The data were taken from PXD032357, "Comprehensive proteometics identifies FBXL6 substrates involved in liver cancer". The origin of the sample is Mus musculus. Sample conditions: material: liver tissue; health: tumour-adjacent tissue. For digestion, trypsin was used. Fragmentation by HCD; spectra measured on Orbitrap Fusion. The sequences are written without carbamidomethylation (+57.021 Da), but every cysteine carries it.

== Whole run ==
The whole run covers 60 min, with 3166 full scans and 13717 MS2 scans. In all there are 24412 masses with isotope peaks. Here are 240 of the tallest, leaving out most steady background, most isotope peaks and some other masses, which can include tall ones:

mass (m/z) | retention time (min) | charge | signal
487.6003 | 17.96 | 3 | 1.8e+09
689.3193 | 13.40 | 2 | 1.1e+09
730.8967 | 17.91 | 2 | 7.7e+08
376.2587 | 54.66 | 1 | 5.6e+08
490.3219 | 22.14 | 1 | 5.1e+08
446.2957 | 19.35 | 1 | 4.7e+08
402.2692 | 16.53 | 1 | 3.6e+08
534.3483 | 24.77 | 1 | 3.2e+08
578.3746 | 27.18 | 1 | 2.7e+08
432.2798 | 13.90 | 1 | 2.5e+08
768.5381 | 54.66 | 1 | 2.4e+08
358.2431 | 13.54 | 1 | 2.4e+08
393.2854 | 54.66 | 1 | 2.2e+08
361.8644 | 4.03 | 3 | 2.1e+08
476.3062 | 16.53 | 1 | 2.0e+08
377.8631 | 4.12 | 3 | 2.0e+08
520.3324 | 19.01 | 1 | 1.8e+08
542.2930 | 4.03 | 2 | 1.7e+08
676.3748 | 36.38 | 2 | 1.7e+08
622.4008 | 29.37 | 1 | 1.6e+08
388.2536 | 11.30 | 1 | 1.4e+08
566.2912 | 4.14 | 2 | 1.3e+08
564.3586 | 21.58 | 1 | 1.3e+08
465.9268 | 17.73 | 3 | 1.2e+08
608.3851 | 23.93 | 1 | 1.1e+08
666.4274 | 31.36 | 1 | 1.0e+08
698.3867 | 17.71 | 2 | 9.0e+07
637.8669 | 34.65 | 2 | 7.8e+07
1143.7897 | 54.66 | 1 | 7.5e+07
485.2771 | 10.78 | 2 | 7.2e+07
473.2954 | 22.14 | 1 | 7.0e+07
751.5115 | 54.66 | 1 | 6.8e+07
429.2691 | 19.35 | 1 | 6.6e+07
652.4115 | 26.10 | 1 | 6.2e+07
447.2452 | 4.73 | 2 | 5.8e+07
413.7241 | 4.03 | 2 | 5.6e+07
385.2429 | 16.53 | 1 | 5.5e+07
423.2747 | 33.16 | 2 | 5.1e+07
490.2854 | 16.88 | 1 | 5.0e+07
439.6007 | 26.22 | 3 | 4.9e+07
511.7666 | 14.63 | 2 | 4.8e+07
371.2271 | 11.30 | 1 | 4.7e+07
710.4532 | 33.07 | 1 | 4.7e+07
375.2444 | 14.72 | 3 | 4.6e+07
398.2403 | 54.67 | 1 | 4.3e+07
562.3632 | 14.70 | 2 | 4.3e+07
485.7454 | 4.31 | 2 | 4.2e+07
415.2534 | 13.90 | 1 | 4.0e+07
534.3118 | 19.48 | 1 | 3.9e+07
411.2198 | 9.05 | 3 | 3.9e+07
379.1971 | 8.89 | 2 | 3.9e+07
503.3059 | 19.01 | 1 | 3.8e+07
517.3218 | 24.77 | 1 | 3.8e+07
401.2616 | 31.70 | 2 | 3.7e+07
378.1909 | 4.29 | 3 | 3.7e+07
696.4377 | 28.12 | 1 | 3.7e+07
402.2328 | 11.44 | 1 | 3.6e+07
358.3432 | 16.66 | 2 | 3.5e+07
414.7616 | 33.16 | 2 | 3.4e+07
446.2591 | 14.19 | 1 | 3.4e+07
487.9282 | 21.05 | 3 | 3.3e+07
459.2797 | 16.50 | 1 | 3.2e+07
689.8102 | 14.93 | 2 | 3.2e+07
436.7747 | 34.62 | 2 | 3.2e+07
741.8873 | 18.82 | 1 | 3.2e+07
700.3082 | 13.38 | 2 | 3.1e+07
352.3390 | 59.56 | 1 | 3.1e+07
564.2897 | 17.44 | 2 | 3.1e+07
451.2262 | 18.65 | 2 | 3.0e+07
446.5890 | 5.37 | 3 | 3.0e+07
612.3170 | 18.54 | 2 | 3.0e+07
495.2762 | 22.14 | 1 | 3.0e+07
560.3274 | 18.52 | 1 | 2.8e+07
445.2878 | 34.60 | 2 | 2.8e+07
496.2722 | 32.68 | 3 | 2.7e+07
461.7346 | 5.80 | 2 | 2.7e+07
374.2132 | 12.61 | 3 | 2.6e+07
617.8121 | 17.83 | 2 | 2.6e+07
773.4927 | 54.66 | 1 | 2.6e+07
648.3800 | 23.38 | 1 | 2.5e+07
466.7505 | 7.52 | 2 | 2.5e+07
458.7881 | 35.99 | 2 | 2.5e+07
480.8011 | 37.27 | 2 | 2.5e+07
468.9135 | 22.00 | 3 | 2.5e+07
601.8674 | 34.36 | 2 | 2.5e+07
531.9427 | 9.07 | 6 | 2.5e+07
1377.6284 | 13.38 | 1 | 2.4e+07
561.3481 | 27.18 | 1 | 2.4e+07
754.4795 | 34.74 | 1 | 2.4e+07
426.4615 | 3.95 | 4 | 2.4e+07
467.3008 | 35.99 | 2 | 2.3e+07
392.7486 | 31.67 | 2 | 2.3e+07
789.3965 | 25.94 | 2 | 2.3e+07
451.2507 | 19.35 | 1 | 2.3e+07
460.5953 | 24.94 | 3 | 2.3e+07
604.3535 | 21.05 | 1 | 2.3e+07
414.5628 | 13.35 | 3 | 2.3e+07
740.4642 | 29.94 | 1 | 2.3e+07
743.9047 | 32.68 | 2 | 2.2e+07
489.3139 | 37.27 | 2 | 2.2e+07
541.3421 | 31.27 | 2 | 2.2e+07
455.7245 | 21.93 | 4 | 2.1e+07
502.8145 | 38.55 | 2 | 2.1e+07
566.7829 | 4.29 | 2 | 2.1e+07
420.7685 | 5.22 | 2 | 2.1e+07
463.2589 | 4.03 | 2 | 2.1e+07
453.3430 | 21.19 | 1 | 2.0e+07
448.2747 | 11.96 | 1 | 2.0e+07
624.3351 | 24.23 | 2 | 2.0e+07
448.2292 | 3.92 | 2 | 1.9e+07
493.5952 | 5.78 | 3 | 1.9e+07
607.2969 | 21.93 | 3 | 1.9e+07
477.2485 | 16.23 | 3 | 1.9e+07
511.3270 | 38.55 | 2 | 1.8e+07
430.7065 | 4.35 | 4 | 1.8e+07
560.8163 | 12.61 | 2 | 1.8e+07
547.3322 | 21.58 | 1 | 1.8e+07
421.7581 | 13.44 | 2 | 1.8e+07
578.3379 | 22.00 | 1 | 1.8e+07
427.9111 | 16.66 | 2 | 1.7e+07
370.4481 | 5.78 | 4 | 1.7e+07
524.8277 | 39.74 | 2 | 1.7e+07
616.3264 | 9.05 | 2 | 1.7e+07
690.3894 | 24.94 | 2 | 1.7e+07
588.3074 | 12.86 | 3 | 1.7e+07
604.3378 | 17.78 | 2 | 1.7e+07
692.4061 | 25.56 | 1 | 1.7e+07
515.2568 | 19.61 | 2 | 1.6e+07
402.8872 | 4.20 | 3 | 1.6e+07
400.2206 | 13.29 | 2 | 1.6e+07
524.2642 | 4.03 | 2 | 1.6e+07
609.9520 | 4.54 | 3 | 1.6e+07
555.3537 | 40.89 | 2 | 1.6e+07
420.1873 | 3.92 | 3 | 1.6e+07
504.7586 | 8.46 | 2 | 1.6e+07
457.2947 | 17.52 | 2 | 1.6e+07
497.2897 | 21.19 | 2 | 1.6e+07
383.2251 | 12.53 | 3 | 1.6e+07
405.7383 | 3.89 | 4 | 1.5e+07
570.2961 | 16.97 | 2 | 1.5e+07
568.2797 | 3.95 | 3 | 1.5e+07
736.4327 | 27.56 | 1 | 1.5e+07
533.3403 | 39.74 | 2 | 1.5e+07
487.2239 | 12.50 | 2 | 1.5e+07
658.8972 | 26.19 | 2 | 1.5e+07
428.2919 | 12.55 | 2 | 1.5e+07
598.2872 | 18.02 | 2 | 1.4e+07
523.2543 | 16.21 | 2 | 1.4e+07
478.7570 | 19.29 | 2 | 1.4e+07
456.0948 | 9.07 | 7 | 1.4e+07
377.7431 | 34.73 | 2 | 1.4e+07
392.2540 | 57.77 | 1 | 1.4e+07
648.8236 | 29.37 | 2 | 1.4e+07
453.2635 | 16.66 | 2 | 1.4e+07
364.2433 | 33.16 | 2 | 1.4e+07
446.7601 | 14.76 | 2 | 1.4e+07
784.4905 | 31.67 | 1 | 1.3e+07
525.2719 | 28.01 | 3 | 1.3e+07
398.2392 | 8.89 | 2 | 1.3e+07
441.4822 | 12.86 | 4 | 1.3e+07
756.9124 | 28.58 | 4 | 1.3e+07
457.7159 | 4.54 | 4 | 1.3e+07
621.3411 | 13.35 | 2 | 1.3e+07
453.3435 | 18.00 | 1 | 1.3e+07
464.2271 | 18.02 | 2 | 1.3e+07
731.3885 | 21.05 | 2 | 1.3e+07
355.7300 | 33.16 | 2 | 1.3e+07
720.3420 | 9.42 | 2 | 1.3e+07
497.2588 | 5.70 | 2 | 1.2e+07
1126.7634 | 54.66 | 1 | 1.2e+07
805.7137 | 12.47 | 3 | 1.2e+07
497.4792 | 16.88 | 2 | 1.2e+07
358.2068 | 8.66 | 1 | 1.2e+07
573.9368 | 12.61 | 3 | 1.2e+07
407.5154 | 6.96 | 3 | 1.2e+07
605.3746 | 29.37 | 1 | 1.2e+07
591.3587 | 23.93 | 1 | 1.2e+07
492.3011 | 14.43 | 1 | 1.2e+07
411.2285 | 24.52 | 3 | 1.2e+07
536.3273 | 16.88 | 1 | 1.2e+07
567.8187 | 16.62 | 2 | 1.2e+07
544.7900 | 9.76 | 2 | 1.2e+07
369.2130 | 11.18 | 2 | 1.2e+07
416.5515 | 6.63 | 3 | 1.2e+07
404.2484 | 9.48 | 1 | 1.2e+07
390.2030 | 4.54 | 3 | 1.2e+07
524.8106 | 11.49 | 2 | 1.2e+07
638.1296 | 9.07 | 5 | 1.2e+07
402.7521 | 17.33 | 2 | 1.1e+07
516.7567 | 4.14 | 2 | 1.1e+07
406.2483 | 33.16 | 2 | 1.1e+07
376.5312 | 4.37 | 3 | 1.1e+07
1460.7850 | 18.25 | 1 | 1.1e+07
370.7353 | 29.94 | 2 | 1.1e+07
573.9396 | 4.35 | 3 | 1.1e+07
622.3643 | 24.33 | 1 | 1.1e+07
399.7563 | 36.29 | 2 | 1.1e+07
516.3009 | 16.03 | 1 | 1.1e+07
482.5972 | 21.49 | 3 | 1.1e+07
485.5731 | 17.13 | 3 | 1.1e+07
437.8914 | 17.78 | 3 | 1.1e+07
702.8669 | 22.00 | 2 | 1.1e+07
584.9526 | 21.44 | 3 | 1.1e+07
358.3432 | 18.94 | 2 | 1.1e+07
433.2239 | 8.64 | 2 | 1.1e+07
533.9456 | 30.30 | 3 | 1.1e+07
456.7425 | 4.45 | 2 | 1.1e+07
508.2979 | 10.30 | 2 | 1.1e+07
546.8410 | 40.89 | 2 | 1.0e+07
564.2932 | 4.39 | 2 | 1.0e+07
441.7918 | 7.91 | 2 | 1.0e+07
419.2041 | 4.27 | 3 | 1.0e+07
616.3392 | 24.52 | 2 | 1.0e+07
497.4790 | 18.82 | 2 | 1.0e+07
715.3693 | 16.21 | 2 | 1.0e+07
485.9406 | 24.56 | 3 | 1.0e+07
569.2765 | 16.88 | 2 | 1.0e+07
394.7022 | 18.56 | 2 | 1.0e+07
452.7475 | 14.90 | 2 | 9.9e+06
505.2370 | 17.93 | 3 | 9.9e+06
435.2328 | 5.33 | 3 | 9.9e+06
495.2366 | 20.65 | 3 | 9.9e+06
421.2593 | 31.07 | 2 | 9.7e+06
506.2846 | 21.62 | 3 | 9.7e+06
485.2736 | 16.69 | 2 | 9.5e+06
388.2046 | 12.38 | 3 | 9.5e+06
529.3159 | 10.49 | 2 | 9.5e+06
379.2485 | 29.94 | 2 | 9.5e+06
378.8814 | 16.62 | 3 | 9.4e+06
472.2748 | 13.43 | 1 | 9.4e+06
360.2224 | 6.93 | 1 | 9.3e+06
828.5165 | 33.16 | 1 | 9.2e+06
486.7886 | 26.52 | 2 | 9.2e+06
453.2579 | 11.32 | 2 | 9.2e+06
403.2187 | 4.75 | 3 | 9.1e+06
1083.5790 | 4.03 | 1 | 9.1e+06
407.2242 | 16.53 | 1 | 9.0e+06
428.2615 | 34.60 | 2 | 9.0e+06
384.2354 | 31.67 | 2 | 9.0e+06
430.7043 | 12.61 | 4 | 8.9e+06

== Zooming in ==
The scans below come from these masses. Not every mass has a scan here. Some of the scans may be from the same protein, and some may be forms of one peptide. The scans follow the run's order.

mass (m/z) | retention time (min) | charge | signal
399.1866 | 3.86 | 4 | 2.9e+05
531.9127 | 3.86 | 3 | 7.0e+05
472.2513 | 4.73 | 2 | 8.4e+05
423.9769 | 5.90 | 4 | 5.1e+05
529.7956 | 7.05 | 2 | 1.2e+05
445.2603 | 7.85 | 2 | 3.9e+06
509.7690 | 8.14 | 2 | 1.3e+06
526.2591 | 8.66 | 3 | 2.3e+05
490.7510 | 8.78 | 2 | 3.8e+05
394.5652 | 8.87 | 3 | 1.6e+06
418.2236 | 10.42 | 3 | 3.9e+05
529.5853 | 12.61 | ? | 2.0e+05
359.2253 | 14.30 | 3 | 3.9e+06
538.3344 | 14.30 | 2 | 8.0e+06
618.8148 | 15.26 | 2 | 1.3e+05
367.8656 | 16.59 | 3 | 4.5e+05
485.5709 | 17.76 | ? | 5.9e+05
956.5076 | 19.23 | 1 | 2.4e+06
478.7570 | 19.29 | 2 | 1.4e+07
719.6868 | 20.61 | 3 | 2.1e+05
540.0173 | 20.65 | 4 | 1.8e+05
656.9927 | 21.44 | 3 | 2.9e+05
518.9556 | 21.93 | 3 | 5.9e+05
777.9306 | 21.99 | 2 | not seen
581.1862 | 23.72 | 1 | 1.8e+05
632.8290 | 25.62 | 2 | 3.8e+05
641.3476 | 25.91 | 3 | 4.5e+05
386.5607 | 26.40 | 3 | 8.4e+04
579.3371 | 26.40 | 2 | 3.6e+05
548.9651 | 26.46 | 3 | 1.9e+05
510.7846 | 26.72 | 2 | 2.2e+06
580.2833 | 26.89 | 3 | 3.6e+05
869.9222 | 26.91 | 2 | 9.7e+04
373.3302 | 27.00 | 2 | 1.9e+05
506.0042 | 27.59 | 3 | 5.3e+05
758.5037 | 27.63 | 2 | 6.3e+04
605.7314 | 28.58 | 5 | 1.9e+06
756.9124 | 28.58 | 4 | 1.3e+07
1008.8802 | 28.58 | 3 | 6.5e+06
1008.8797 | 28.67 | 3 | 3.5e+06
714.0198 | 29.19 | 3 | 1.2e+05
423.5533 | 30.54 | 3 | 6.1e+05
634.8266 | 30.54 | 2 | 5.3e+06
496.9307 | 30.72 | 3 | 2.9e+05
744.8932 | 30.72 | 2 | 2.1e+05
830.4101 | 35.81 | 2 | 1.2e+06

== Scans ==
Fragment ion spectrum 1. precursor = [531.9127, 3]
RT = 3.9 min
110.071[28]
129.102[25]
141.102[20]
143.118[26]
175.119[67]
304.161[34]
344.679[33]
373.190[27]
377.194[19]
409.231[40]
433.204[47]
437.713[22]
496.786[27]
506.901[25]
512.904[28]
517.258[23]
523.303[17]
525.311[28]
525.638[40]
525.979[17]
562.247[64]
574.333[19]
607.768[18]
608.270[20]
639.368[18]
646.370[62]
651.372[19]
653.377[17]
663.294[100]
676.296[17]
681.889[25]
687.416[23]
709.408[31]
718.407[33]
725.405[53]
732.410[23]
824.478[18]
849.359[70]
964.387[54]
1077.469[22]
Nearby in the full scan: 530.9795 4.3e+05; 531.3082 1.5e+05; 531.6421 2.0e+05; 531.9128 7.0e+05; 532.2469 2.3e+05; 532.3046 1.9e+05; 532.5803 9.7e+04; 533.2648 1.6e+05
Marked peaks: 175.119 y1, 304.161 y2, 433.204 y3, 562.247 y4, 663.294 y5, 849.359 y7, 964.387 y8, 1077.469 y9, 607.768 y10++, 676.296 y11++, 517.258 b3, 373.190 b5++, 110.071 H immonium, 608.270 y10++ isotope
Top candidate: K(+114.04)HHLDGETEEER, 0.99

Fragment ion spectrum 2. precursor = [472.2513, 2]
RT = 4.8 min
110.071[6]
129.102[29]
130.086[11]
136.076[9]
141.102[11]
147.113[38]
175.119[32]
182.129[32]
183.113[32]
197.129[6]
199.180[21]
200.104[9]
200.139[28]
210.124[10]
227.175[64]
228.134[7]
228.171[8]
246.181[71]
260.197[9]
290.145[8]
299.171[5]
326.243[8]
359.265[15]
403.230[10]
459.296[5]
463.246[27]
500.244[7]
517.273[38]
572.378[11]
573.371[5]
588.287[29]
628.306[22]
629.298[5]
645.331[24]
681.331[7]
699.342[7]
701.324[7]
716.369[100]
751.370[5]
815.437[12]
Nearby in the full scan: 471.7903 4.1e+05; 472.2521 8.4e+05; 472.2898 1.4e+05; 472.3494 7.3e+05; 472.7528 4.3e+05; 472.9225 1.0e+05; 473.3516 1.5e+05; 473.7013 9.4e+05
Marked peaks: 175.119 y1, 290.145 y2, 403.230 y3, 517.273 y4, 645.331 y5, 716.369 y6, 815.437 y7, 228.134 b2, 299.171 b3, 500.244 y4-NH3, 628.306 y5-NH3, 699.342 y6-NH3, 210.124 b2-H2O, 751.370 b7-H2O, 200.139 a2, 463.246 precursor-H2O++, 200.104 int(AQ)
Top candidate: QVAQNLDR, 0.99

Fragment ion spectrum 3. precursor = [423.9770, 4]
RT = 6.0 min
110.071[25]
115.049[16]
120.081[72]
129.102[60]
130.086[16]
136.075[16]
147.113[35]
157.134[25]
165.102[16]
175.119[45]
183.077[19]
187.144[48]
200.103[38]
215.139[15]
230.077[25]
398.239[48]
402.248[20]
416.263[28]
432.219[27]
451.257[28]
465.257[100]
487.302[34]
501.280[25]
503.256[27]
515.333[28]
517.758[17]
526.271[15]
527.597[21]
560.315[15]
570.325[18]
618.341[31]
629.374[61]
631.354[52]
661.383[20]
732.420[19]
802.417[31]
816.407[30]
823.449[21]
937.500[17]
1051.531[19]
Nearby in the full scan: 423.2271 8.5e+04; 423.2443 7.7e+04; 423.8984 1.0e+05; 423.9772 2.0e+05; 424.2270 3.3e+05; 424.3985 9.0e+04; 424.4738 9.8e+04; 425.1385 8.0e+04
Marked peaks: 175.119 y1, 402.248 y3, 515.333 y4, 629.374 y5, 823.449 y7, 937.500 y8, 1051.531 y9, 526.271 y9++, 200.103 b2, 517.758 y9-NH3++, 802.417 y13-H2O++, 183.077 b2-NH3, 110.071 H immonium
Top candidate: AQVTK(+114.04)NNGHNLNLR, 0.99

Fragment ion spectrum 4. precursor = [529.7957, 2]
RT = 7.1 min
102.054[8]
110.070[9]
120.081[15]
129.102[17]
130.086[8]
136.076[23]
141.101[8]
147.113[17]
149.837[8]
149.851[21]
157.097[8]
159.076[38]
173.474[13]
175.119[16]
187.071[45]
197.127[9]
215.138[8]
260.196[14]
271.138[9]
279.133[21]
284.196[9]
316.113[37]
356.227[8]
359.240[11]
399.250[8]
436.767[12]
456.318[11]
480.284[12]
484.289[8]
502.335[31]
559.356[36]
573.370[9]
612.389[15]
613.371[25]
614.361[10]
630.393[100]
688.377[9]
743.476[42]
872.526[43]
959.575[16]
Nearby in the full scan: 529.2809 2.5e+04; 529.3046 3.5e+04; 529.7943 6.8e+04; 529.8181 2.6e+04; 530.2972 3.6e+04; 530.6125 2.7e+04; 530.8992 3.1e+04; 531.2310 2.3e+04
Marked peaks: 147.113 y1, 260.196 y2, 502.335 y3, 630.393 y4, 743.476 y5, 872.526 y6, 436.767 y6++, 187.071 b2, 316.113 b3, 129.102 y1-H2O, 130.086 y1-NH3, 613.371 y4-NH3, 159.076 a2, 356.227 int(K(+114.04)L), 484.289 int(LQK(+114.04)), 102.054 E immonium
Top candidate: DAELQK(+114.04)LK, 0.95

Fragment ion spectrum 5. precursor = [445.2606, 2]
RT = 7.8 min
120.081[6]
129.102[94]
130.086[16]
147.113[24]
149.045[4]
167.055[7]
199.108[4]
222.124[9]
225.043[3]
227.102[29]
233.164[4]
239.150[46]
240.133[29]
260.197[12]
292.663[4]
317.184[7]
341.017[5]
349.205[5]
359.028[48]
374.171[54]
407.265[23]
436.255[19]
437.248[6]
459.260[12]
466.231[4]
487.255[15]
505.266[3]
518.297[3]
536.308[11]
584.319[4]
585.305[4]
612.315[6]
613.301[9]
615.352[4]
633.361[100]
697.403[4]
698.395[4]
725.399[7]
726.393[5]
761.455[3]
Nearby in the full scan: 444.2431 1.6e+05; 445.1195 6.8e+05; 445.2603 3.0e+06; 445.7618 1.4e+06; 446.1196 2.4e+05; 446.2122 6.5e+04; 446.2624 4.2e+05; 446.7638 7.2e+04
Marked peaks: 147.113 y1, 260.197 y2, 407.265 y3, 536.308 y4, 633.361 y5, 317.184 y5++, 761.455 y6, 129.102 y1-H2O, 130.086 y1-NH3, 518.297 y4-H2O, 615.352 y5-H2O, 239.150 b2-H2O, 240.133 b2-NH3, 466.231 b4-NH3, 612.315 b5-H2O, 613.301 b5-NH3, 725.399 b6-H2O, 436.255 precursor-H2O++, 199.108 int(PE-CO), 227.102 int(PE), 374.171 int(PEF), 487.255 int(PEFL), 120.081 F immonium
Top candidate: QKPEFLK, 0.99

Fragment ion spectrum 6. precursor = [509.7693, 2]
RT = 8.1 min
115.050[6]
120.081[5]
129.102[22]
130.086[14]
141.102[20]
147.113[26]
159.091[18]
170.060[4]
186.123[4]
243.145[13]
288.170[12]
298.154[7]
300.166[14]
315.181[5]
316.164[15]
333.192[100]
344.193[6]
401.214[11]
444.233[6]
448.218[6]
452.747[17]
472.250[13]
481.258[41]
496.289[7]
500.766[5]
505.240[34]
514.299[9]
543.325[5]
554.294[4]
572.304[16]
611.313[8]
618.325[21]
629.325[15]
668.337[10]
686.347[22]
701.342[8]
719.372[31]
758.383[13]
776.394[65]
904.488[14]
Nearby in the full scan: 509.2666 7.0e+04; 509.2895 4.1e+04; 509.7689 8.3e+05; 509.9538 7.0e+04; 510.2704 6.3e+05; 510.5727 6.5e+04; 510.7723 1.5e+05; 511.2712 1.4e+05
Marked peaks: 147.113 y1, 333.192 y2, 448.218 y3, 505.240 y4, 618.325 y5, 719.372 y6, 776.394 y7, 300.166 b2, 401.214 b3, 514.299 b4, 686.347 b6, 129.102 y1-H2O, 130.086 y1-NH3, 315.181 y2-H2O, 316.164 y2-NH3, 758.383 y7-H2O, 496.289 b4-H2O, 554.294 b5-NH3, 668.337 b6-H2O, 500.766 precursor-H2O++, 159.091 W immonium
Top candidate: K(+114.04)GTIGDWK, 0.99

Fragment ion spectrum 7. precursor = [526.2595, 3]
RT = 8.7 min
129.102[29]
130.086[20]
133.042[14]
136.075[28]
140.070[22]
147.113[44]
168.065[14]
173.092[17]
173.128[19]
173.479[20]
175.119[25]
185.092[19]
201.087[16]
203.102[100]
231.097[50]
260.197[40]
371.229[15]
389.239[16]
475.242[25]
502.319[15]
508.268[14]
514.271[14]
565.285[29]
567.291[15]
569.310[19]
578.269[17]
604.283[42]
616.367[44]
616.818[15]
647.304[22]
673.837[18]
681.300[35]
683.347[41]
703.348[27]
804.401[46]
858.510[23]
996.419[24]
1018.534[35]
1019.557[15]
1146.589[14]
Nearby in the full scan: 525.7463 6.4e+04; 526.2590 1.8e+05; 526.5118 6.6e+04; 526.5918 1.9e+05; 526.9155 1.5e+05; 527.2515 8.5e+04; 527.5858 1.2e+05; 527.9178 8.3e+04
Marked peaks: 147.113 y1, 260.197 y2, 389.239 y3, 502.319 y4, 616.367 y5, 858.510 y6, 1018.534 y7, 1146.589 y8, 673.837 y10++, 231.097 b2, 129.102 y1-H2O, 130.086 y1-NH3, 371.229 y3-H2O, 565.285 y8-NH3++, 203.102 a2, 173.092 int(EA-CO), 201.087 int(EA), 133.042 C(cam) immonium
Top candidate: TEAEQCK(+114.04)NLELK, 0.99

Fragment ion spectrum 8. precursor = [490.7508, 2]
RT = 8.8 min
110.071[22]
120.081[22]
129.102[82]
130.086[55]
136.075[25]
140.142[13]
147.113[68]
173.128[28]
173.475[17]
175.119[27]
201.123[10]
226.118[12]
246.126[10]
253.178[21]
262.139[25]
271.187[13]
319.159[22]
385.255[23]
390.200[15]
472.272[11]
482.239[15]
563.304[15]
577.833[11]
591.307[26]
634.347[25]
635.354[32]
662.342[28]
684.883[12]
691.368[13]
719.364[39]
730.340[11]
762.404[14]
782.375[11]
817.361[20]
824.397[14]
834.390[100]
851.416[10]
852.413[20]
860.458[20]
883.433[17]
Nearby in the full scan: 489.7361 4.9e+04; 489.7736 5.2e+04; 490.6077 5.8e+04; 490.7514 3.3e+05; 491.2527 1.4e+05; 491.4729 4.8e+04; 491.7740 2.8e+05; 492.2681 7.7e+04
Marked peaks: 147.113 y1, 262.139 y2, 319.159 y3, 390.200 y4, 824.397 y7, 591.307 b4, 662.342 b5, 719.364 b6, 834.390 b7, 129.102 y1-H2O, 130.086 y1-NH3, 817.361 b7-NH3, 634.347 a5, 691.368 a6, 482.239 precursor-NH3++, 120.081 F immonium
Top candidate: RPW(+3.99)FAGDK, 0.85

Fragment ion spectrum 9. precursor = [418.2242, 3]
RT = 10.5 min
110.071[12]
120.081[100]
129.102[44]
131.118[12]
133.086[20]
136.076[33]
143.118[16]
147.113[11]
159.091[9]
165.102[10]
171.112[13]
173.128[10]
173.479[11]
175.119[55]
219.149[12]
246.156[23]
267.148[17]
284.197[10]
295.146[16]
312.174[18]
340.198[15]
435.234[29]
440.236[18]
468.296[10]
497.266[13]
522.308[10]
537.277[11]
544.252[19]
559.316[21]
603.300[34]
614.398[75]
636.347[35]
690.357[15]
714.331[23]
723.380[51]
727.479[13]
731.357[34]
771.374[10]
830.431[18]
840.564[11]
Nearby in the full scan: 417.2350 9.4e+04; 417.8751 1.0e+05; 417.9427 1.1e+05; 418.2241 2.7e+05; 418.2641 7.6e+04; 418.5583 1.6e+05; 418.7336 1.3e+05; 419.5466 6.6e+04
Marked peaks: 175.119 y1, 312.174 y2, 440.236 y3, 603.300 y4, 731.357 y5, 830.431 y6, 522.308 b4, 714.331 y5-NH3, 267.148 int(FF-CO), 295.146 int(FF), 110.071 H immonium, 120.081 F immonium, 136.076 Y immonium
Top candidate: KFFVQYQHR, 0.99

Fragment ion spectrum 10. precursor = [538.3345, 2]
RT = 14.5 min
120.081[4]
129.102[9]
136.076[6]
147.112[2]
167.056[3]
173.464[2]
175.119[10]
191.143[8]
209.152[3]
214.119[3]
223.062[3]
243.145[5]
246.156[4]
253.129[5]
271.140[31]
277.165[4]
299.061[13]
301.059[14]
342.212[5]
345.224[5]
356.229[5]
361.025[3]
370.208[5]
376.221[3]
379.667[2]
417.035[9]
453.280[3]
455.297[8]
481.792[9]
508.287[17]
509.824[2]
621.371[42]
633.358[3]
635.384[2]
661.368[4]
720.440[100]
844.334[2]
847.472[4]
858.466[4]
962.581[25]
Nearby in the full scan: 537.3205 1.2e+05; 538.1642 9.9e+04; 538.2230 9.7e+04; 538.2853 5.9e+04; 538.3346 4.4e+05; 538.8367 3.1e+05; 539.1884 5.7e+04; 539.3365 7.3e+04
Marked peaks: 175.119 y1, 246.156 y2, 345.224 y3, 508.287 y4, 621.371 y5, 720.440 y6, 962.581 y7, 481.792 y7++, 356.229 b2, 455.297 b3, 342.212 int(K(+114.04)V), 376.221 int(VIY), 136.076 Y immonium
Top candidate: IK(+114.04)VIYVAR, 0.99

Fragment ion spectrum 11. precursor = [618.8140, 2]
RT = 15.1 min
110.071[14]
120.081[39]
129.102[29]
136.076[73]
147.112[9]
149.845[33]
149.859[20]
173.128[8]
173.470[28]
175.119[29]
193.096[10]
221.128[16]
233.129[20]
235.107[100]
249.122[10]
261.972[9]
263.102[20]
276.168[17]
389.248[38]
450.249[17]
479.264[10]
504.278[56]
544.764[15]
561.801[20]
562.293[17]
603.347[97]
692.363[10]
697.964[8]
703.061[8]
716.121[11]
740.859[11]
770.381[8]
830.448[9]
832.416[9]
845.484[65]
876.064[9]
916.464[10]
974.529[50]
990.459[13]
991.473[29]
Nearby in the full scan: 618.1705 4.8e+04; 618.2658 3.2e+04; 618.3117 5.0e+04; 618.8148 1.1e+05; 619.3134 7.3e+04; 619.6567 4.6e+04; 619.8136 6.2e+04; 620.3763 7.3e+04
Marked peaks: 175.119 y1, 276.168 y2, 389.248 y3, 504.278 y4, 603.347 y5, 845.484 y6, 974.529 y7, 263.102 b2, 235.107 a2, 120.081 F immonium
Top candidate: DFEK(+114.04)VDLTR, 0.99

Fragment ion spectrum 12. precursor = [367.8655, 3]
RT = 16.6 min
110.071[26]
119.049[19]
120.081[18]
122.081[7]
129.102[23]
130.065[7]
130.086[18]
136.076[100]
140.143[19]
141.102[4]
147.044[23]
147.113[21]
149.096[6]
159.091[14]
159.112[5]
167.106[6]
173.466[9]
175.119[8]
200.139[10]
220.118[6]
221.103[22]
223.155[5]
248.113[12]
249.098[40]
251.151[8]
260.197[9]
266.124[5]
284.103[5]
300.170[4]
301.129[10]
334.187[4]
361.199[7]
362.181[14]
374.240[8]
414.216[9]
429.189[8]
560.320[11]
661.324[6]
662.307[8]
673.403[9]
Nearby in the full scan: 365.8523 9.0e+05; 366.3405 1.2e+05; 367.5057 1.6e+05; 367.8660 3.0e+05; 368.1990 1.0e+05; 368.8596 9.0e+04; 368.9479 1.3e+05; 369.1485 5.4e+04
Marked peaks: 147.113 y1, 260.197 y2, 374.240 y3, 560.320 y4, 673.403 y5, 429.189 b3, 129.102 y1-H2O, 130.086 y1-NH3, 223.155 int(HL-CO), 251.151 int(HL), 266.124 int(QH), 300.170 int(LW), 301.129 int(WN), 414.216 int(LWN), 110.071 H immonium, 136.076 Y immonium, 159.091 W immonium
Top candidate: YQHLWNIK, 0.90

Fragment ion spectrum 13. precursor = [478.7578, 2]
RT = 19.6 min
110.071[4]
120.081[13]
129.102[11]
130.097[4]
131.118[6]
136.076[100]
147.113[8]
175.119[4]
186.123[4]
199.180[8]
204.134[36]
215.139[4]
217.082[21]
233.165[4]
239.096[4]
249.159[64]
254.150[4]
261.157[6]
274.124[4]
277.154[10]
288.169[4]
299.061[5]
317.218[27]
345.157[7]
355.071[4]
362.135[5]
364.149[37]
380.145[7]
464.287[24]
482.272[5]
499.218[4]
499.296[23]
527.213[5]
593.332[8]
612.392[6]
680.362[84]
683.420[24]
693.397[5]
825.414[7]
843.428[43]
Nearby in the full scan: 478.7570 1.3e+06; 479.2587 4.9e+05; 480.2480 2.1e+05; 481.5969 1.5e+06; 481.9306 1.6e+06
Marked peaks: 147.113 y1, 204.134 y2, 317.218 y3, 464.287 y4, 593.332 y5, 680.362 y6, 843.428 y7, 277.154 b2, 129.102 y1-H2O, 186.123 y2-H2O, 825.414 y7-H2O, 249.159 a2, 217.082 int(SE), 362.135 int(YSE-H2O), 364.149 int(SEF), 380.145 int(YSE), 527.213 int(YSEF), 120.081 F immonium, 136.076 Y immonium
Top candidate: LYSEFLGK, 0.99

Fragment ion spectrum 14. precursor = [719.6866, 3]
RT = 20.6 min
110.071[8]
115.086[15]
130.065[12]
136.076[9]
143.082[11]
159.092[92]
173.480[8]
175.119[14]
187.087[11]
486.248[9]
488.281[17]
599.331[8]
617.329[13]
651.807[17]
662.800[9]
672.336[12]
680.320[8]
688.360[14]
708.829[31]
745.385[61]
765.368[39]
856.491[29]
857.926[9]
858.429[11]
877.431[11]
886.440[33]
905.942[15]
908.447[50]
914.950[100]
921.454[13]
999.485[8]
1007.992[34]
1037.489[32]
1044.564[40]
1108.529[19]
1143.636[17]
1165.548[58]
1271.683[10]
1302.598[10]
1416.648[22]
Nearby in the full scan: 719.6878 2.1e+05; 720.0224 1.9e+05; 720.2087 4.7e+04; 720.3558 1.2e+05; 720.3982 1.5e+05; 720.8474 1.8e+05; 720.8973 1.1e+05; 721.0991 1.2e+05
Marked peaks: 175.119 y1, 488.281 y4, 617.329 y5, 688.360 y6, 745.385 y7, 908.447 y8, 1037.489 y9, 1108.529 y10, 1165.548 y11, 1302.598 y12, 651.807 y12++, 680.320 y13++, 1416.648 y14, 708.829 y14++, 765.368 y15++, 886.440 y16++, 914.950 y17++, 1007.992 y18++, 143.082 b2, 877.431 y16-H2O++, 905.942 y17-H2O++, 999.485 y18-NH3++, 115.086 a2, 486.248 int(WGK(+114.04)), 599.331 int(WGK(+114.04)I), 110.071 H immonium, 136.076 Y immonium, 159.092 W immonium
Top candidate: AAWGK(+114.04)IGGHGAEYGAEALER, 0.99

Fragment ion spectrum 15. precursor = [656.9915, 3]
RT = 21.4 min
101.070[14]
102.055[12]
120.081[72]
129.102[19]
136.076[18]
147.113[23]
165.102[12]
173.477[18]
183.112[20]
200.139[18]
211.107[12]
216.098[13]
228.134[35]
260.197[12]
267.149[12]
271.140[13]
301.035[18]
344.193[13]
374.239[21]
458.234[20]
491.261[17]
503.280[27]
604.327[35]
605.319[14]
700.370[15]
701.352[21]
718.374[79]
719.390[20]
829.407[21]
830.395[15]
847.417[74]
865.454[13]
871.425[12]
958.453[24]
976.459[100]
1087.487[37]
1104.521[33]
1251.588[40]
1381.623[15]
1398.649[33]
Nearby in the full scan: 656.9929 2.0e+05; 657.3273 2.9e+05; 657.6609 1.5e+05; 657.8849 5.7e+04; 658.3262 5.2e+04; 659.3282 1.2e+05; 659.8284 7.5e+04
Marked peaks: 147.113 y1, 260.197 y2, 374.239 y3, 503.280 y4, 604.327 y5, 718.374 y6, 847.417 y7, 976.459 y8, 1104.521 y9, 1398.649 y11, 871.425 y13++, 228.134 b2, 865.454 b6, 1251.588 b9, 129.102 y1-H2O, 829.407 y7-H2O, 830.395 y7-NH3, 958.453 y8-H2O, 1087.487 y9-NH3, 1381.623 y11-NH3, 211.107 b2-NH3, 700.370 b5-H2O, 701.352 b5-NH3, 200.139 a2, 216.098 int(NT), 344.193 int(TK(+114.04)), 458.234 int(NTK(+114.04)), 491.261 int(TK(+114.04)F), 101.070 Q immonium, 102.055 E immonium, 120.081 F immonium
Top candidate: INTK(+114.04)FFQEENTENLK, 0.99

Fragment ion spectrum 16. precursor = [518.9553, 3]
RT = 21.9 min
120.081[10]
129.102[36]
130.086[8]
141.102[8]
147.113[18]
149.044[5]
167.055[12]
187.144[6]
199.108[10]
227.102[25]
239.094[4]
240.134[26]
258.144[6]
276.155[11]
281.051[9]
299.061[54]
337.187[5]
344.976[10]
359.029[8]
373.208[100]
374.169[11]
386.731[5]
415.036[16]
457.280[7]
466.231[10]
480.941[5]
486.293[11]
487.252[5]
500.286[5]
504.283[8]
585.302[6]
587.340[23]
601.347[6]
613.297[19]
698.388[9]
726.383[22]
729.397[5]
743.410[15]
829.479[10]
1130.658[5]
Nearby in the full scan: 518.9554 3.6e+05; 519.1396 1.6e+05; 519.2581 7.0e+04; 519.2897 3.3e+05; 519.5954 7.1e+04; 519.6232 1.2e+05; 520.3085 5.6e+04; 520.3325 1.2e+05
Marked peaks: 147.113 y1, 276.155 y2, 373.208 y3, 486.293 y4, 587.340 y5, 829.479 y6, 240.134 b2, 337.187 b3, 466.231 b4, 613.297 b5, 726.383 b6, 129.102 y1-H2O, 130.086 y1-NH3, 258.144 y2-H2O, 585.302 a5, 698.388 a6, 199.108 int(PE-CO), 227.102 int(PE), 374.169 int(PEF), 457.280 int(LK(+114.04)T), 487.252 int(PEFL), 729.397 int(PEFLK(+114.04)), 120.081 F immonium
Top candidate: (-17.03)-QKPEFLK(+114.04)TIPEK, 0.99

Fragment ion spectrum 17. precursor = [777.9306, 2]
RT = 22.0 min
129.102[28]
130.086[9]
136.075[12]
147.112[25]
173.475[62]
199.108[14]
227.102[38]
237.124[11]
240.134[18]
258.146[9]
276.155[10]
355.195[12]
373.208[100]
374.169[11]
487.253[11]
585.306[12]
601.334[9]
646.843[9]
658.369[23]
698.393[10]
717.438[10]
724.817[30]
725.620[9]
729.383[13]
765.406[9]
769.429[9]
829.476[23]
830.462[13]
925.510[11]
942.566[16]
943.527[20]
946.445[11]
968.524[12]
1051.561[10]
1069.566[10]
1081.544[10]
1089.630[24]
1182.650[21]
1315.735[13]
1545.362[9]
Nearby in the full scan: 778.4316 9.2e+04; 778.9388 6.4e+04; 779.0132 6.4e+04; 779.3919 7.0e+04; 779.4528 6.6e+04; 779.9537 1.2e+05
The same neutral mass as scan 16, in a different charge state and at about the same time. The peaks in common include that scan's b2, y1, y2, y3 and y6.
Marked peaks: 147.112 y1, 276.155 y2, 373.208 y3, 829.476 y6, 942.566 y7, 1089.630 y8, 1315.735 y10, 658.369 y10++, 240.134 b2, 968.524 b7, 1069.566 b8, 1182.650 b9, 129.102 y1-H2O, 130.086 y1-NH3, 258.146 y2-H2O, 355.195 y3-H2O, 1051.561 b8-H2O, 199.108 int(PE-CO), 227.102 int(PE), 374.169 int(PEF), 487.253 int(PEFL)
Top candidate: (-17.03)-QKPEFLK(+114.04)TIPEK, 0.99

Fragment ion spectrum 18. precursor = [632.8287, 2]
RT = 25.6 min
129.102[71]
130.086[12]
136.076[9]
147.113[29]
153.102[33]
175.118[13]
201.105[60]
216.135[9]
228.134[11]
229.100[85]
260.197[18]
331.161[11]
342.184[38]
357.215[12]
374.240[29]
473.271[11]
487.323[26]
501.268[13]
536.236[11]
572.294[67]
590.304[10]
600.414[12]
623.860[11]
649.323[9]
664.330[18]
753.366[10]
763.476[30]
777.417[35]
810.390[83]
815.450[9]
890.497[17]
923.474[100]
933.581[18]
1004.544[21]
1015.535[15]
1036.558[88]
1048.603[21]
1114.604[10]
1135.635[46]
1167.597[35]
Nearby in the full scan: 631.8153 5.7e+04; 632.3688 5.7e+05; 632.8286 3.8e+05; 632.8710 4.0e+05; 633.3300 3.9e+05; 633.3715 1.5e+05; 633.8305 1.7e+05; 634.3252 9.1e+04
Marked peaks: 175.118 y1, 590.304 y4, 753.366 y5, 810.390 y6, 923.474 y7, 1036.558 y8, 1167.597 y9, 229.100 b2, 342.184 b3, 572.294 y4-H2O, 201.105 a2, 136.076 Y immonium
Top candidate: PMILGYW(+15.99)NVR, 0.70

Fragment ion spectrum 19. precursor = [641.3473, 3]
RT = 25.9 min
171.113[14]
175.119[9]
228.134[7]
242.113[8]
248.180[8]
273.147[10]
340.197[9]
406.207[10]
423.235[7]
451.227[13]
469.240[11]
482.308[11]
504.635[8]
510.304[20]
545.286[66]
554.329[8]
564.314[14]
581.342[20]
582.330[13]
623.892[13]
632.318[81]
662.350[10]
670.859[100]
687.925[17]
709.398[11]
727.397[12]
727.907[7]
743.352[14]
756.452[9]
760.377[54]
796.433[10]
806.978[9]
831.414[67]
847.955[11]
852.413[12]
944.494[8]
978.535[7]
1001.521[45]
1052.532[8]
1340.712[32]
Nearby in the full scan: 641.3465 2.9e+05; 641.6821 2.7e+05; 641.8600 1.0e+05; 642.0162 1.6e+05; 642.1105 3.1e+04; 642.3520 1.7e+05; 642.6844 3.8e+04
Marked peaks: 175.119 y1, 545.286 y4, 273.147 y4++, 632.318 y5, 760.377 y6, 831.414 y7, 944.494 y8, 1001.521 y9, 1340.712 y11, 670.859 y11++, 727.397 y12++, 847.955 y15++, 171.113 b2, 228.134 b3, 469.240 b6, 582.330 b7, 978.535 b10, 743.352 y6-NH3, 662.350 y11-NH3++, 451.227 b6-H2O, 564.314 b7-H2O, 554.329 a7, 242.113 int(PGS), 340.197 int(PK(+114.04)), 510.304 int(LPK(+114.04)G), 581.342 int(PK(+114.04)GLA), 709.398 int(PK(+114.04)GLAQ)
Top candidate: LGGPGSLPK(+114.04)GLAQSPLCR, 0.99

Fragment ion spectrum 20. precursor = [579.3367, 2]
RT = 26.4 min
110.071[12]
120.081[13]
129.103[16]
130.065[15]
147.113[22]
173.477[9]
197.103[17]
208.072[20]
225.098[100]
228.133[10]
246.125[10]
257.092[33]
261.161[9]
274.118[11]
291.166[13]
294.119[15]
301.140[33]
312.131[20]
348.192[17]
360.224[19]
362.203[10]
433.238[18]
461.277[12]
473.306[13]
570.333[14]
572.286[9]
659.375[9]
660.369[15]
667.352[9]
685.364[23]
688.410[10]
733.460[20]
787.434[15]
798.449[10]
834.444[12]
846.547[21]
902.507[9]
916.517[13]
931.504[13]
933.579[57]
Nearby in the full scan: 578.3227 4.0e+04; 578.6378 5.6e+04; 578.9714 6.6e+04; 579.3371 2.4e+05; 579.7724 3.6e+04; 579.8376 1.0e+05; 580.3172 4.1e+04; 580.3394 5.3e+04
Marked peaks: 147.113 y1, 360.224 y3, 473.306 y4, 733.460 y6, 846.547 y7, 933.579 y8, 225.098 b2, 312.131 b3, 572.286 b5, 685.364 b6, 798.449 b7, 129.103 y1-H2O, 294.119 b3-H2O, 667.352 b6-H2O, 197.103 a2, 570.333 precursor-H2O++, 228.133 int(IN), 261.161 int(IF), 348.192 int(SIF), 461.277 int(SIFL), 110.071 H immonium, 120.081 F immonium
Top candidate: SHSIFLINVK, 0.99

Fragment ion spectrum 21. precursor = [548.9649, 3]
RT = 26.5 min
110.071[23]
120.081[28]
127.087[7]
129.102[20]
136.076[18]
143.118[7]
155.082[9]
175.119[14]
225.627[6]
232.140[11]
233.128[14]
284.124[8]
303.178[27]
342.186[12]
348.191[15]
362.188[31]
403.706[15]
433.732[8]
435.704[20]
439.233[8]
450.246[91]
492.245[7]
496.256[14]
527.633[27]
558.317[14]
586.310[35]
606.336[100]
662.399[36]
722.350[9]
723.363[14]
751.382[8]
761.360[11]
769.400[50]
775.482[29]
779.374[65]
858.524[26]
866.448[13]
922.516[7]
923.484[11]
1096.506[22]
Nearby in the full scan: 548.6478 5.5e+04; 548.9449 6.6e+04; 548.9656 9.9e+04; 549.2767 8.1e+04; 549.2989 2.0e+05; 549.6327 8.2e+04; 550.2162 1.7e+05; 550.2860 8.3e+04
Marked peaks: 175.119 y1, 662.399 y5, 775.482 y6, 922.516 y7, 342.186 b3, 586.310 b5, 723.363 b6, 362.188 b6++, 435.704 b7++, 492.245 b8++, 558.317 a5, 527.633 precursor-CH4SO+++, 110.071 H immonium, 120.081 F immonium
Top candidate: RGQPFHM(+15.99)ILFLNR, 0.99
Likely also present: KFYGPEGPYGVFAGR (3+), giving 232.140 y2, 303.178 y3, 439.233 b3, 450.246 y4, 496.256 b4, 606.336 y6, 722.350 b6, 769.400 y7, 779.374 b7, 866.448 y8, 1096.506 b10

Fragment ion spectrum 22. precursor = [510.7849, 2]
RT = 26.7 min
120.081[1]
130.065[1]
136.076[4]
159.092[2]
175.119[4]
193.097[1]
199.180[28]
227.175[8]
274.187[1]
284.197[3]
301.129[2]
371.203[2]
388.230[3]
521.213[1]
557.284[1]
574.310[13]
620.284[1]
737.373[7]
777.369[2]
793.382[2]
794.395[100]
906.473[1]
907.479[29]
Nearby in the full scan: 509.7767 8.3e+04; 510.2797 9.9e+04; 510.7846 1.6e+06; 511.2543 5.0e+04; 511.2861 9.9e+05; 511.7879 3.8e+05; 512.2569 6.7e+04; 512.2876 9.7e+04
Marked peaks: 175.119 y1, 274.187 y2, 388.230 y3, 574.310 y4, 737.373 y5, 794.395 y6, 907.479 y7, 227.175 b2, 284.197 b3, 371.203 y3-NH3, 557.284 y4-NH3, 777.369 y6-NH3, 199.180 a2, 301.129 int(WN), 521.213 int(GYWN), 136.076 Y immonium, 159.092 W immonium
Top candidate: ILGYWNVR, 0.99

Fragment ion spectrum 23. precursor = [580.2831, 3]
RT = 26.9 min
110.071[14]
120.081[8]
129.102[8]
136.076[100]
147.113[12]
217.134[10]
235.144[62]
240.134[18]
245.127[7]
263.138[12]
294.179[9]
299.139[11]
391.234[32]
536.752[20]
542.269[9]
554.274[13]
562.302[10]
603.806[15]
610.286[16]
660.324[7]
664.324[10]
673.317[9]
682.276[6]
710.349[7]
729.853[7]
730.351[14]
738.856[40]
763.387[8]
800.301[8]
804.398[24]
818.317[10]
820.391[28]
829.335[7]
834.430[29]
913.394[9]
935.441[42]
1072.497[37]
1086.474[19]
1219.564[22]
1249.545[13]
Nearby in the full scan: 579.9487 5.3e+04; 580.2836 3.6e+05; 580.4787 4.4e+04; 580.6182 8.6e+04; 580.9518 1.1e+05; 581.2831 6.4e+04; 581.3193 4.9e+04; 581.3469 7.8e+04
Marked peaks: 147.113 y1, 294.179 y2, 391.234 y3, 562.302 y5, 1072.497 y9, 536.752 y9++, 1219.564 y10, 610.286 y10++, 710.349 y12++, 738.856 y13++, 820.391 y14++, 263.138 b2, 804.398 b7, 935.441 b8, 129.102 y1-H2O, 729.853 y13-H2O++, 245.127 b2-H2O, 235.144 a2, 110.071 H immonium, 120.081 F immonium, 136.076 Y immonium
Top candidate: VYGTVFHMNQGNPFK, 0.99

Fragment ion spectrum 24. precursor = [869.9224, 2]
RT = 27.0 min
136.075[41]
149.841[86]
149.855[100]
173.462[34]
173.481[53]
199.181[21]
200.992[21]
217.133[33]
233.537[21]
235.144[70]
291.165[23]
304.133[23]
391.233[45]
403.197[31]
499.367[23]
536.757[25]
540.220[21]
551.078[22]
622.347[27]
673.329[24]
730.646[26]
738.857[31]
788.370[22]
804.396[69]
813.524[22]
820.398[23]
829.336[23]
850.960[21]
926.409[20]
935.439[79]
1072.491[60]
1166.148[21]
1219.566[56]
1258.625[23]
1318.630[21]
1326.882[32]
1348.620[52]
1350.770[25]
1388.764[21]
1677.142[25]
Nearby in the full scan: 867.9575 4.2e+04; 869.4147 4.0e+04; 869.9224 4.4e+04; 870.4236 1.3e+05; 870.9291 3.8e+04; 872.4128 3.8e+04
Same neutral mass as scan 23, in a different charge state and at about the same time. The peaks in common include that scan's b7, b8, y3, y9, y9++, y10, y13++ and y14++.
Marked peaks: 391.233 y3, 1072.491 y9, 536.757 y9++, 1219.566 y10, 1318.630 y11, 738.857 y13++, 820.398 y14++, 804.396 b7, 935.439 b8, 1348.620 b12, 673.329 y6-NH3, 403.197 b4-H2O, 788.370 b14-NH3++, 235.144 a2, 136.075 Y immonium
Top candidate: VYGTVFHMNQGNPFK, 0.99

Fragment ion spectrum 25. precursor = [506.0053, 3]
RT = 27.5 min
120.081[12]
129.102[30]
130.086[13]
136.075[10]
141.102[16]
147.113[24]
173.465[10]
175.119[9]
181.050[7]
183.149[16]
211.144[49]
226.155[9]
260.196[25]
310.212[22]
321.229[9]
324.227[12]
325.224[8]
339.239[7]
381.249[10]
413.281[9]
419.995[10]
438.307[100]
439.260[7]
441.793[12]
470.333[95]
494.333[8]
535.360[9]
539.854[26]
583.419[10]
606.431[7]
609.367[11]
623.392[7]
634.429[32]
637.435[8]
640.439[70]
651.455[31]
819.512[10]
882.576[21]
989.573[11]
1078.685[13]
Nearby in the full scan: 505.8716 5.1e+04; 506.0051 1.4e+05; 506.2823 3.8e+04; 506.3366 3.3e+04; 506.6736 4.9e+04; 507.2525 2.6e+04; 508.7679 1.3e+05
Marked peaks: 147.113 y1, 260.196 y2, 470.333 y4, 583.419 y5, 640.439 y6, 882.576 y7, 441.793 y7++, 539.854 y9++, 226.155 b2, 339.239 b3, 438.307 b4, 535.360 b5, 634.429 b6, 129.102 y1-H2O, 130.086 y1-NH3, 321.229 b3-H2O, 211.144 b4-NH3++, 606.431 a6, 310.212 int(PLV), 324.227 int(IPL), 381.249 int(GIPL)
Top candidate: KPLVPVK(+114.04)GIPLIK, 0.99

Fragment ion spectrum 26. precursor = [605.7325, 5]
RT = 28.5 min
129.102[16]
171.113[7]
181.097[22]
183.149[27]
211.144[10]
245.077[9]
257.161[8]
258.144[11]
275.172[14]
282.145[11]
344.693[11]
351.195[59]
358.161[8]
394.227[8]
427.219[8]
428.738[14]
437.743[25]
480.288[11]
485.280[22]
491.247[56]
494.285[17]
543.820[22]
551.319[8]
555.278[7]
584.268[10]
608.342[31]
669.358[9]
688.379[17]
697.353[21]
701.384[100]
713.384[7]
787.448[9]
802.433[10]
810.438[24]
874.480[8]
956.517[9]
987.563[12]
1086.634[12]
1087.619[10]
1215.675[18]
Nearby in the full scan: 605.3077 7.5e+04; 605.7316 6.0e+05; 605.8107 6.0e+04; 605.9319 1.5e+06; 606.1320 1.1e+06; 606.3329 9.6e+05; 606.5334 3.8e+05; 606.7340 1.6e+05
Marked peaks: 275.172 y2, 491.247 y4, 701.384 y6, 351.195 y6++, 802.433 y7, 551.319 b5, 688.379 b6, 344.693 b6++, 787.448 b7, 394.227 b7++, 874.480 b8, 437.743 b8++, 987.563 b9, 494.285 b9++, 1086.634 b10, 543.820 b10++, 1215.675 b11, 608.342 b11++, 956.517 b16++, 129.102 y1-H2O, 257.161 y2-H2O, 258.144 y2-NH3, 428.738 b8-H2O++, 485.280 b9-H2O++, 183.149 int(PL-CO), 211.144 int(PL), 245.077 int(DE), 358.161 int(DEI), 427.219 int(PISE), 555.278 int(PISEQ), 584.268 int(EPK(+114.04)D), 697.353 int(PK(+114.04)DEI), 810.438 int(PK(+114.04)DEIL)
Top candidate: KPLPDHVSIVEPK(+114.04)DEILPTTPISEQK, 0.90

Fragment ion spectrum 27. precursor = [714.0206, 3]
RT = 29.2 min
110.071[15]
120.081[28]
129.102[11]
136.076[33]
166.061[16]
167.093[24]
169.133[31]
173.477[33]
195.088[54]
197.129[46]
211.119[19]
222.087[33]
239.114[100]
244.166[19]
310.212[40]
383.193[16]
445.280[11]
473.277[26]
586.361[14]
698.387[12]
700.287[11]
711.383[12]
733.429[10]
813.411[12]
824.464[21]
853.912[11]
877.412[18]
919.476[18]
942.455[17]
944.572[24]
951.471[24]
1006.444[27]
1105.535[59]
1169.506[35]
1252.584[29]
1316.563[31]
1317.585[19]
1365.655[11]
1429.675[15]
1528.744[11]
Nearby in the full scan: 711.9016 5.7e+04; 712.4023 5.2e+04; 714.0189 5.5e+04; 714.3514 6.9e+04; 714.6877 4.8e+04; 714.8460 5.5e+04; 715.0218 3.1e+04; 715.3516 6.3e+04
Marked peaks: 244.166 y2, 877.412 y7, 1006.444 y8, 1169.506 y9, 1316.563 y10, 1429.675 y11, 951.471 y15++, 239.114 b2, 711.383 b6, 824.464 b7, 129.102 y1-H2O, 698.387 y6-CH4SO, 813.411 y7-CH4SO, 1252.584 y10-CH4SO, 919.476 y15-CH4SO++, 942.455 y15-H2O++, 211.119 a2, 169.133 int(PV-CO), 197.129 int(PV), 310.212 int(PVL), 473.277 int(PVLY), 586.361 int(PVLYL), 733.429 int(PVLYLF), 110.071 H immonium, 120.081 F immonium, 136.076 Y immonium
Top candidate: THPVLYLFYEDM(+15.99)KENPK, 0.90

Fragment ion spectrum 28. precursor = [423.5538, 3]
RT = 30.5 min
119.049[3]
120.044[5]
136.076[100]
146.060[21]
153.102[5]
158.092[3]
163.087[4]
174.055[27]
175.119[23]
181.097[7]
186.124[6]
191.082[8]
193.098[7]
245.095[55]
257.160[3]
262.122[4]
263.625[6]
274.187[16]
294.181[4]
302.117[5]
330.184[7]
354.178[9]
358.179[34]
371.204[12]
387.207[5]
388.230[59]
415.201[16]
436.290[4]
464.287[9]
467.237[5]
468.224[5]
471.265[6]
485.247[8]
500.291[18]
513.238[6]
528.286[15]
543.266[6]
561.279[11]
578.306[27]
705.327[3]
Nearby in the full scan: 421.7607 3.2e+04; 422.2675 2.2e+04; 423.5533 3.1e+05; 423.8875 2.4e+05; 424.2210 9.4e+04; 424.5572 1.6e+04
Compared with scan 22, this peptide measures about 248.08 Da heavier. Recurring here: that scan's y1, y2 and y3.
Marked peaks: 175.119 y1, 274.187 y2, 388.230 y3, 578.306 y4, 245.095 b2, 358.179 b3, 471.265 b4, 528.286 b5, 158.092 y1-NH3, 257.160 y2-NH3, 371.204 y3-NH3, 561.279 y4-NH3, 181.097 b2-CH4SO, 294.181 b3-CH4SO, 464.287 b5-CH4SO, 330.184 a3, 500.291 a5, 136.076 Y immonium
Top candidate: PM(+15.99)ILGYW(+3.99)NVR, 0.85; alternatively P(+15.99)MILGYW(+3.99)NVR, 0.05

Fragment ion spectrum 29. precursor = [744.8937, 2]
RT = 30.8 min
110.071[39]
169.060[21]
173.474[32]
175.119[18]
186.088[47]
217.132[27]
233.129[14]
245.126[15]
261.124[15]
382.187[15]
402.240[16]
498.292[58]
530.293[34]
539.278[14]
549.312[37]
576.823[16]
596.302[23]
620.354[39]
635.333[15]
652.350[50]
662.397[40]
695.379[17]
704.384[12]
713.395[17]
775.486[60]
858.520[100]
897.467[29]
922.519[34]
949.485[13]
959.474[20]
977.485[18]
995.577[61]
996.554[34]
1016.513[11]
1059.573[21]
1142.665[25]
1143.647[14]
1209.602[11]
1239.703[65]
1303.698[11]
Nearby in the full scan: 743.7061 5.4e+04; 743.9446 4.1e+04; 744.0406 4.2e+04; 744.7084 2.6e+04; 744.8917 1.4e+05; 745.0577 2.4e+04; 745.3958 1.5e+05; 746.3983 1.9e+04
Compared with scan 21, this peptide measures about 156.10 Da lighter. Recurring here: that scan's y1, y5, y6 and y7. Moved by the same mass: that scan's b3 to 186.088 (b2 here).
Marked peaks: 175.119 y1, 402.240 y3, 549.312 y4, 662.397 y5, 775.486 y6, 922.519 y7, 1059.573 y8, 530.293 y8++, 1303.698 y10, 652.350 y10++, 186.088 b2, 858.520 y7-CH4SO, 995.577 y8-CH4SO, 498.292 y8-CH4SO++, 1239.703 y10-CH4SO, 620.354 y10-CH4SO++, 169.060 b2-NH3, 382.187 int(PFH), 110.071 H immonium
Top candidate: GQPFHM(+15.99)ILFLNR, 0.99

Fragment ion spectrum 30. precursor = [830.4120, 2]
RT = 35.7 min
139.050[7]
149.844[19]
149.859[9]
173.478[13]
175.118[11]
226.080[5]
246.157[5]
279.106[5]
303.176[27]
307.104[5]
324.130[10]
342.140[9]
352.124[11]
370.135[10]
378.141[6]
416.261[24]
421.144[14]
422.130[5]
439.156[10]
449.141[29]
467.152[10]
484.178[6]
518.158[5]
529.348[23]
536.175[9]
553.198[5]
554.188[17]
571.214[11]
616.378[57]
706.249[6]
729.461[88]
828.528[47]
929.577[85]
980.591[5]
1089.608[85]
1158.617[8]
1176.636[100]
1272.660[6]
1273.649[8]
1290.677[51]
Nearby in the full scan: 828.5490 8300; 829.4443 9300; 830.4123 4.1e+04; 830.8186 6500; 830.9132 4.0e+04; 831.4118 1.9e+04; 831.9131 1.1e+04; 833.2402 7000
Marked peaks: 175.118 y1, 246.157 y2, 303.176 y3, 416.261 y4, 529.348 y5, 616.378 y6, 729.461 y7, 828.528 y8, 929.577 y9, 1089.608 y10, 1176.636 y11, 1290.677 y12, 370.135 b5, 484.178 b6, 571.214 b7, 1158.617 y11-H2O, 1272.660 y12-H2O, 1273.649 y12-NH3, 352.124 b5-H2O, 467.152 b6-NH3, 553.198 b7-H2O, 554.188 b7-NH3, 342.140 a5
Top candidate: GGN(-17.03)ASNSCTVLSLLGAR, 0.70

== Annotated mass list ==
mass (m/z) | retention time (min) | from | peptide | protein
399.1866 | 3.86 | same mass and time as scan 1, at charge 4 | K(+114.04)HHLDGETEEER | Gstm1
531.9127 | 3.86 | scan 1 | K(+114.04)HHLDGETEEER | Gstm1
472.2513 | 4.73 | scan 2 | QVAQNLDR | Aldh4a1
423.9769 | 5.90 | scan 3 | AQVTK(+114.04)NNGHNLNLR | Tgm1
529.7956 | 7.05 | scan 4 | DAELQK(+114.04)LK | Kif5b (or a close relative)
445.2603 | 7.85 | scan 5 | QKPEFLK | Gstm1 (or a close relative)
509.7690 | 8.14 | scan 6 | K(+114.04)GTIGDWK | Sult1a1 (or a close relative)
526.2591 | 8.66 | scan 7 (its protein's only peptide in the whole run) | TEAEQCK(+114.04)NLELK | Snrnp200 (rests on one peptide)
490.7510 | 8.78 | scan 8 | RPW(+3.99)FAGDK | Gstm1 (or a close relative)
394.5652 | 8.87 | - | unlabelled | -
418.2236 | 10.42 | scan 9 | KFFVQYQHR | Lgals9
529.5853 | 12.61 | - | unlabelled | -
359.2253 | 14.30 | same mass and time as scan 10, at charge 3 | IK(+114.04)VIYVAR | Sult1a1
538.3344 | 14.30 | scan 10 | IK(+114.04)VIYVAR | Sult1a1
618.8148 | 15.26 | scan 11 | DFEK(+114.04)VDLTR | Khk
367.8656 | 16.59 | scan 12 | YQHLWNIK | Gstk1
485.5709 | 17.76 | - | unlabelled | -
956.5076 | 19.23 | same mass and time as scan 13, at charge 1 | LYSEFLGK | Gstm1 (or a close relative)
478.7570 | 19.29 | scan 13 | LYSEFLGK | Gstm1 (or a close relative)
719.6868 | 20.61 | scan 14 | AAWGK(+114.04)IGGHGAEYGAEALER | Hba (or a close relative)
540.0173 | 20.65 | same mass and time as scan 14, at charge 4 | AAWGK(+114.04)IGGHGAEYGAEALER | Hba (or a close relative)
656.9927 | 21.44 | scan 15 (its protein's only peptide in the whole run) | INTK(+114.04)FFQEENTENLK | Psmd12 (rests on one peptide)
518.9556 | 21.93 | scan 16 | (-17.03)-QKPEFLK(+114.04)TIPEK | Gstm1
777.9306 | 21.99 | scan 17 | (-17.03)-QKPEFLK(+114.04)TIPEK | Gstm1
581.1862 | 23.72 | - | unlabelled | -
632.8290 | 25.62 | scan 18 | PMILGYW(+15.99)NVR (uncertain) | Gstm1, if the peptide is right
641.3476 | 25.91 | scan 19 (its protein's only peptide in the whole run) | LGGPGSLPK(+114.04)GLAQSPLCR | Lrrc58 (rests on one peptide)
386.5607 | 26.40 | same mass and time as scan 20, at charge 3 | SHSIFLINVK | Kif5b
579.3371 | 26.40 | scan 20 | SHSIFLINVK | Kif5b
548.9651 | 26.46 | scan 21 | RGQPFHM(+15.99)ILFLNR | Tgm1
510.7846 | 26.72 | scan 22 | ILGYWNVR | Gstm1
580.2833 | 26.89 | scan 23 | VYGTVFHMNQGNPFK | Gm4952
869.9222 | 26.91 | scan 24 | VYGTVFHMNQGNPFK | Gm4952
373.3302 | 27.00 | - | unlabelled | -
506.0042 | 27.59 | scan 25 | KPLVPVK(+114.04)GIPLIK | Sult1a1
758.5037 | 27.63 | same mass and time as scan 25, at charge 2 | KPLVPVK(+114.04)GIPLIK | Sult1a1
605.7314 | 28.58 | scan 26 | KPLPDHVSIVEPK(+114.04)DEILPTTPISEQK | Rps3
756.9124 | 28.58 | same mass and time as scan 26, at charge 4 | KPLPDHVSIVEPK(+114.04)DEILPTTPISEQK | Rps3
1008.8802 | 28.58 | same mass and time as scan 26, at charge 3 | KPLPDHVSIVEPK(+114.04)DEILPTTPISEQK | Rps3
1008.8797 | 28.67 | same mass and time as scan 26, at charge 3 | KPLPDHVSIVEPK(+114.04)DEILPTTPISEQK | Rps3
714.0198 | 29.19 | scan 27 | THPVLYLFYEDM(+15.99)KENPK | Sult1a1
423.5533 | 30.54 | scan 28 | PM(+15.99)ILGYW(+3.99)NVR (site uncertain) | Gstm1
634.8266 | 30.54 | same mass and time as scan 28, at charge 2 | PM(+15.99)ILGYW(+3.99)NVR (site uncertain) | Gstm1
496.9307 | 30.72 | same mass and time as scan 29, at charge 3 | GQPFHM(+15.99)ILFLNR | Tgm1
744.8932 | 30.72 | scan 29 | GQPFHM(+15.99)ILFLNR | Tgm1
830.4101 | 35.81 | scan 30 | GGN(-17.03)ASNSCTVLSLLGAR (uncertain) | Khk, if the peptide is right

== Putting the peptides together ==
- Scans 1, 5, 8, 13, 16, 17, 22 and 28: 7 peptides of Glutathione S-transferase Mu 1 (Gstm1, P10649). These scans cover residues 2-11, 83-94, 123-134 and 137-152 of its 218 residues. 3 of the peptides could also come from a close relative. Scan 18 may belong here too.
- Scans 3, 21 and 29: 3 peptides of Protein-glutamine gamma-glutamyltransferase K (Tgm1, Q9JLF6). These scans cover residues 142-154 and 194-207 of its 815 residues.
- Scans 4 and 20: 2 peptides of Kinesin-1 heavy chain (Kif5b, Q61768). These scans cover residues 204-213 and 534-541 of its 963 residues. 1 of the peptides could also come from a close relative.
- Scans 6, 10, 25 and 27: 4 peptides of Sulfotransferase 1A1 (Sult1a1, P52840). These scans cover residues 6-18, 119-126, 181-197 and 254-261 of its 291 residues. 1 of the peptides could also come from a close relative.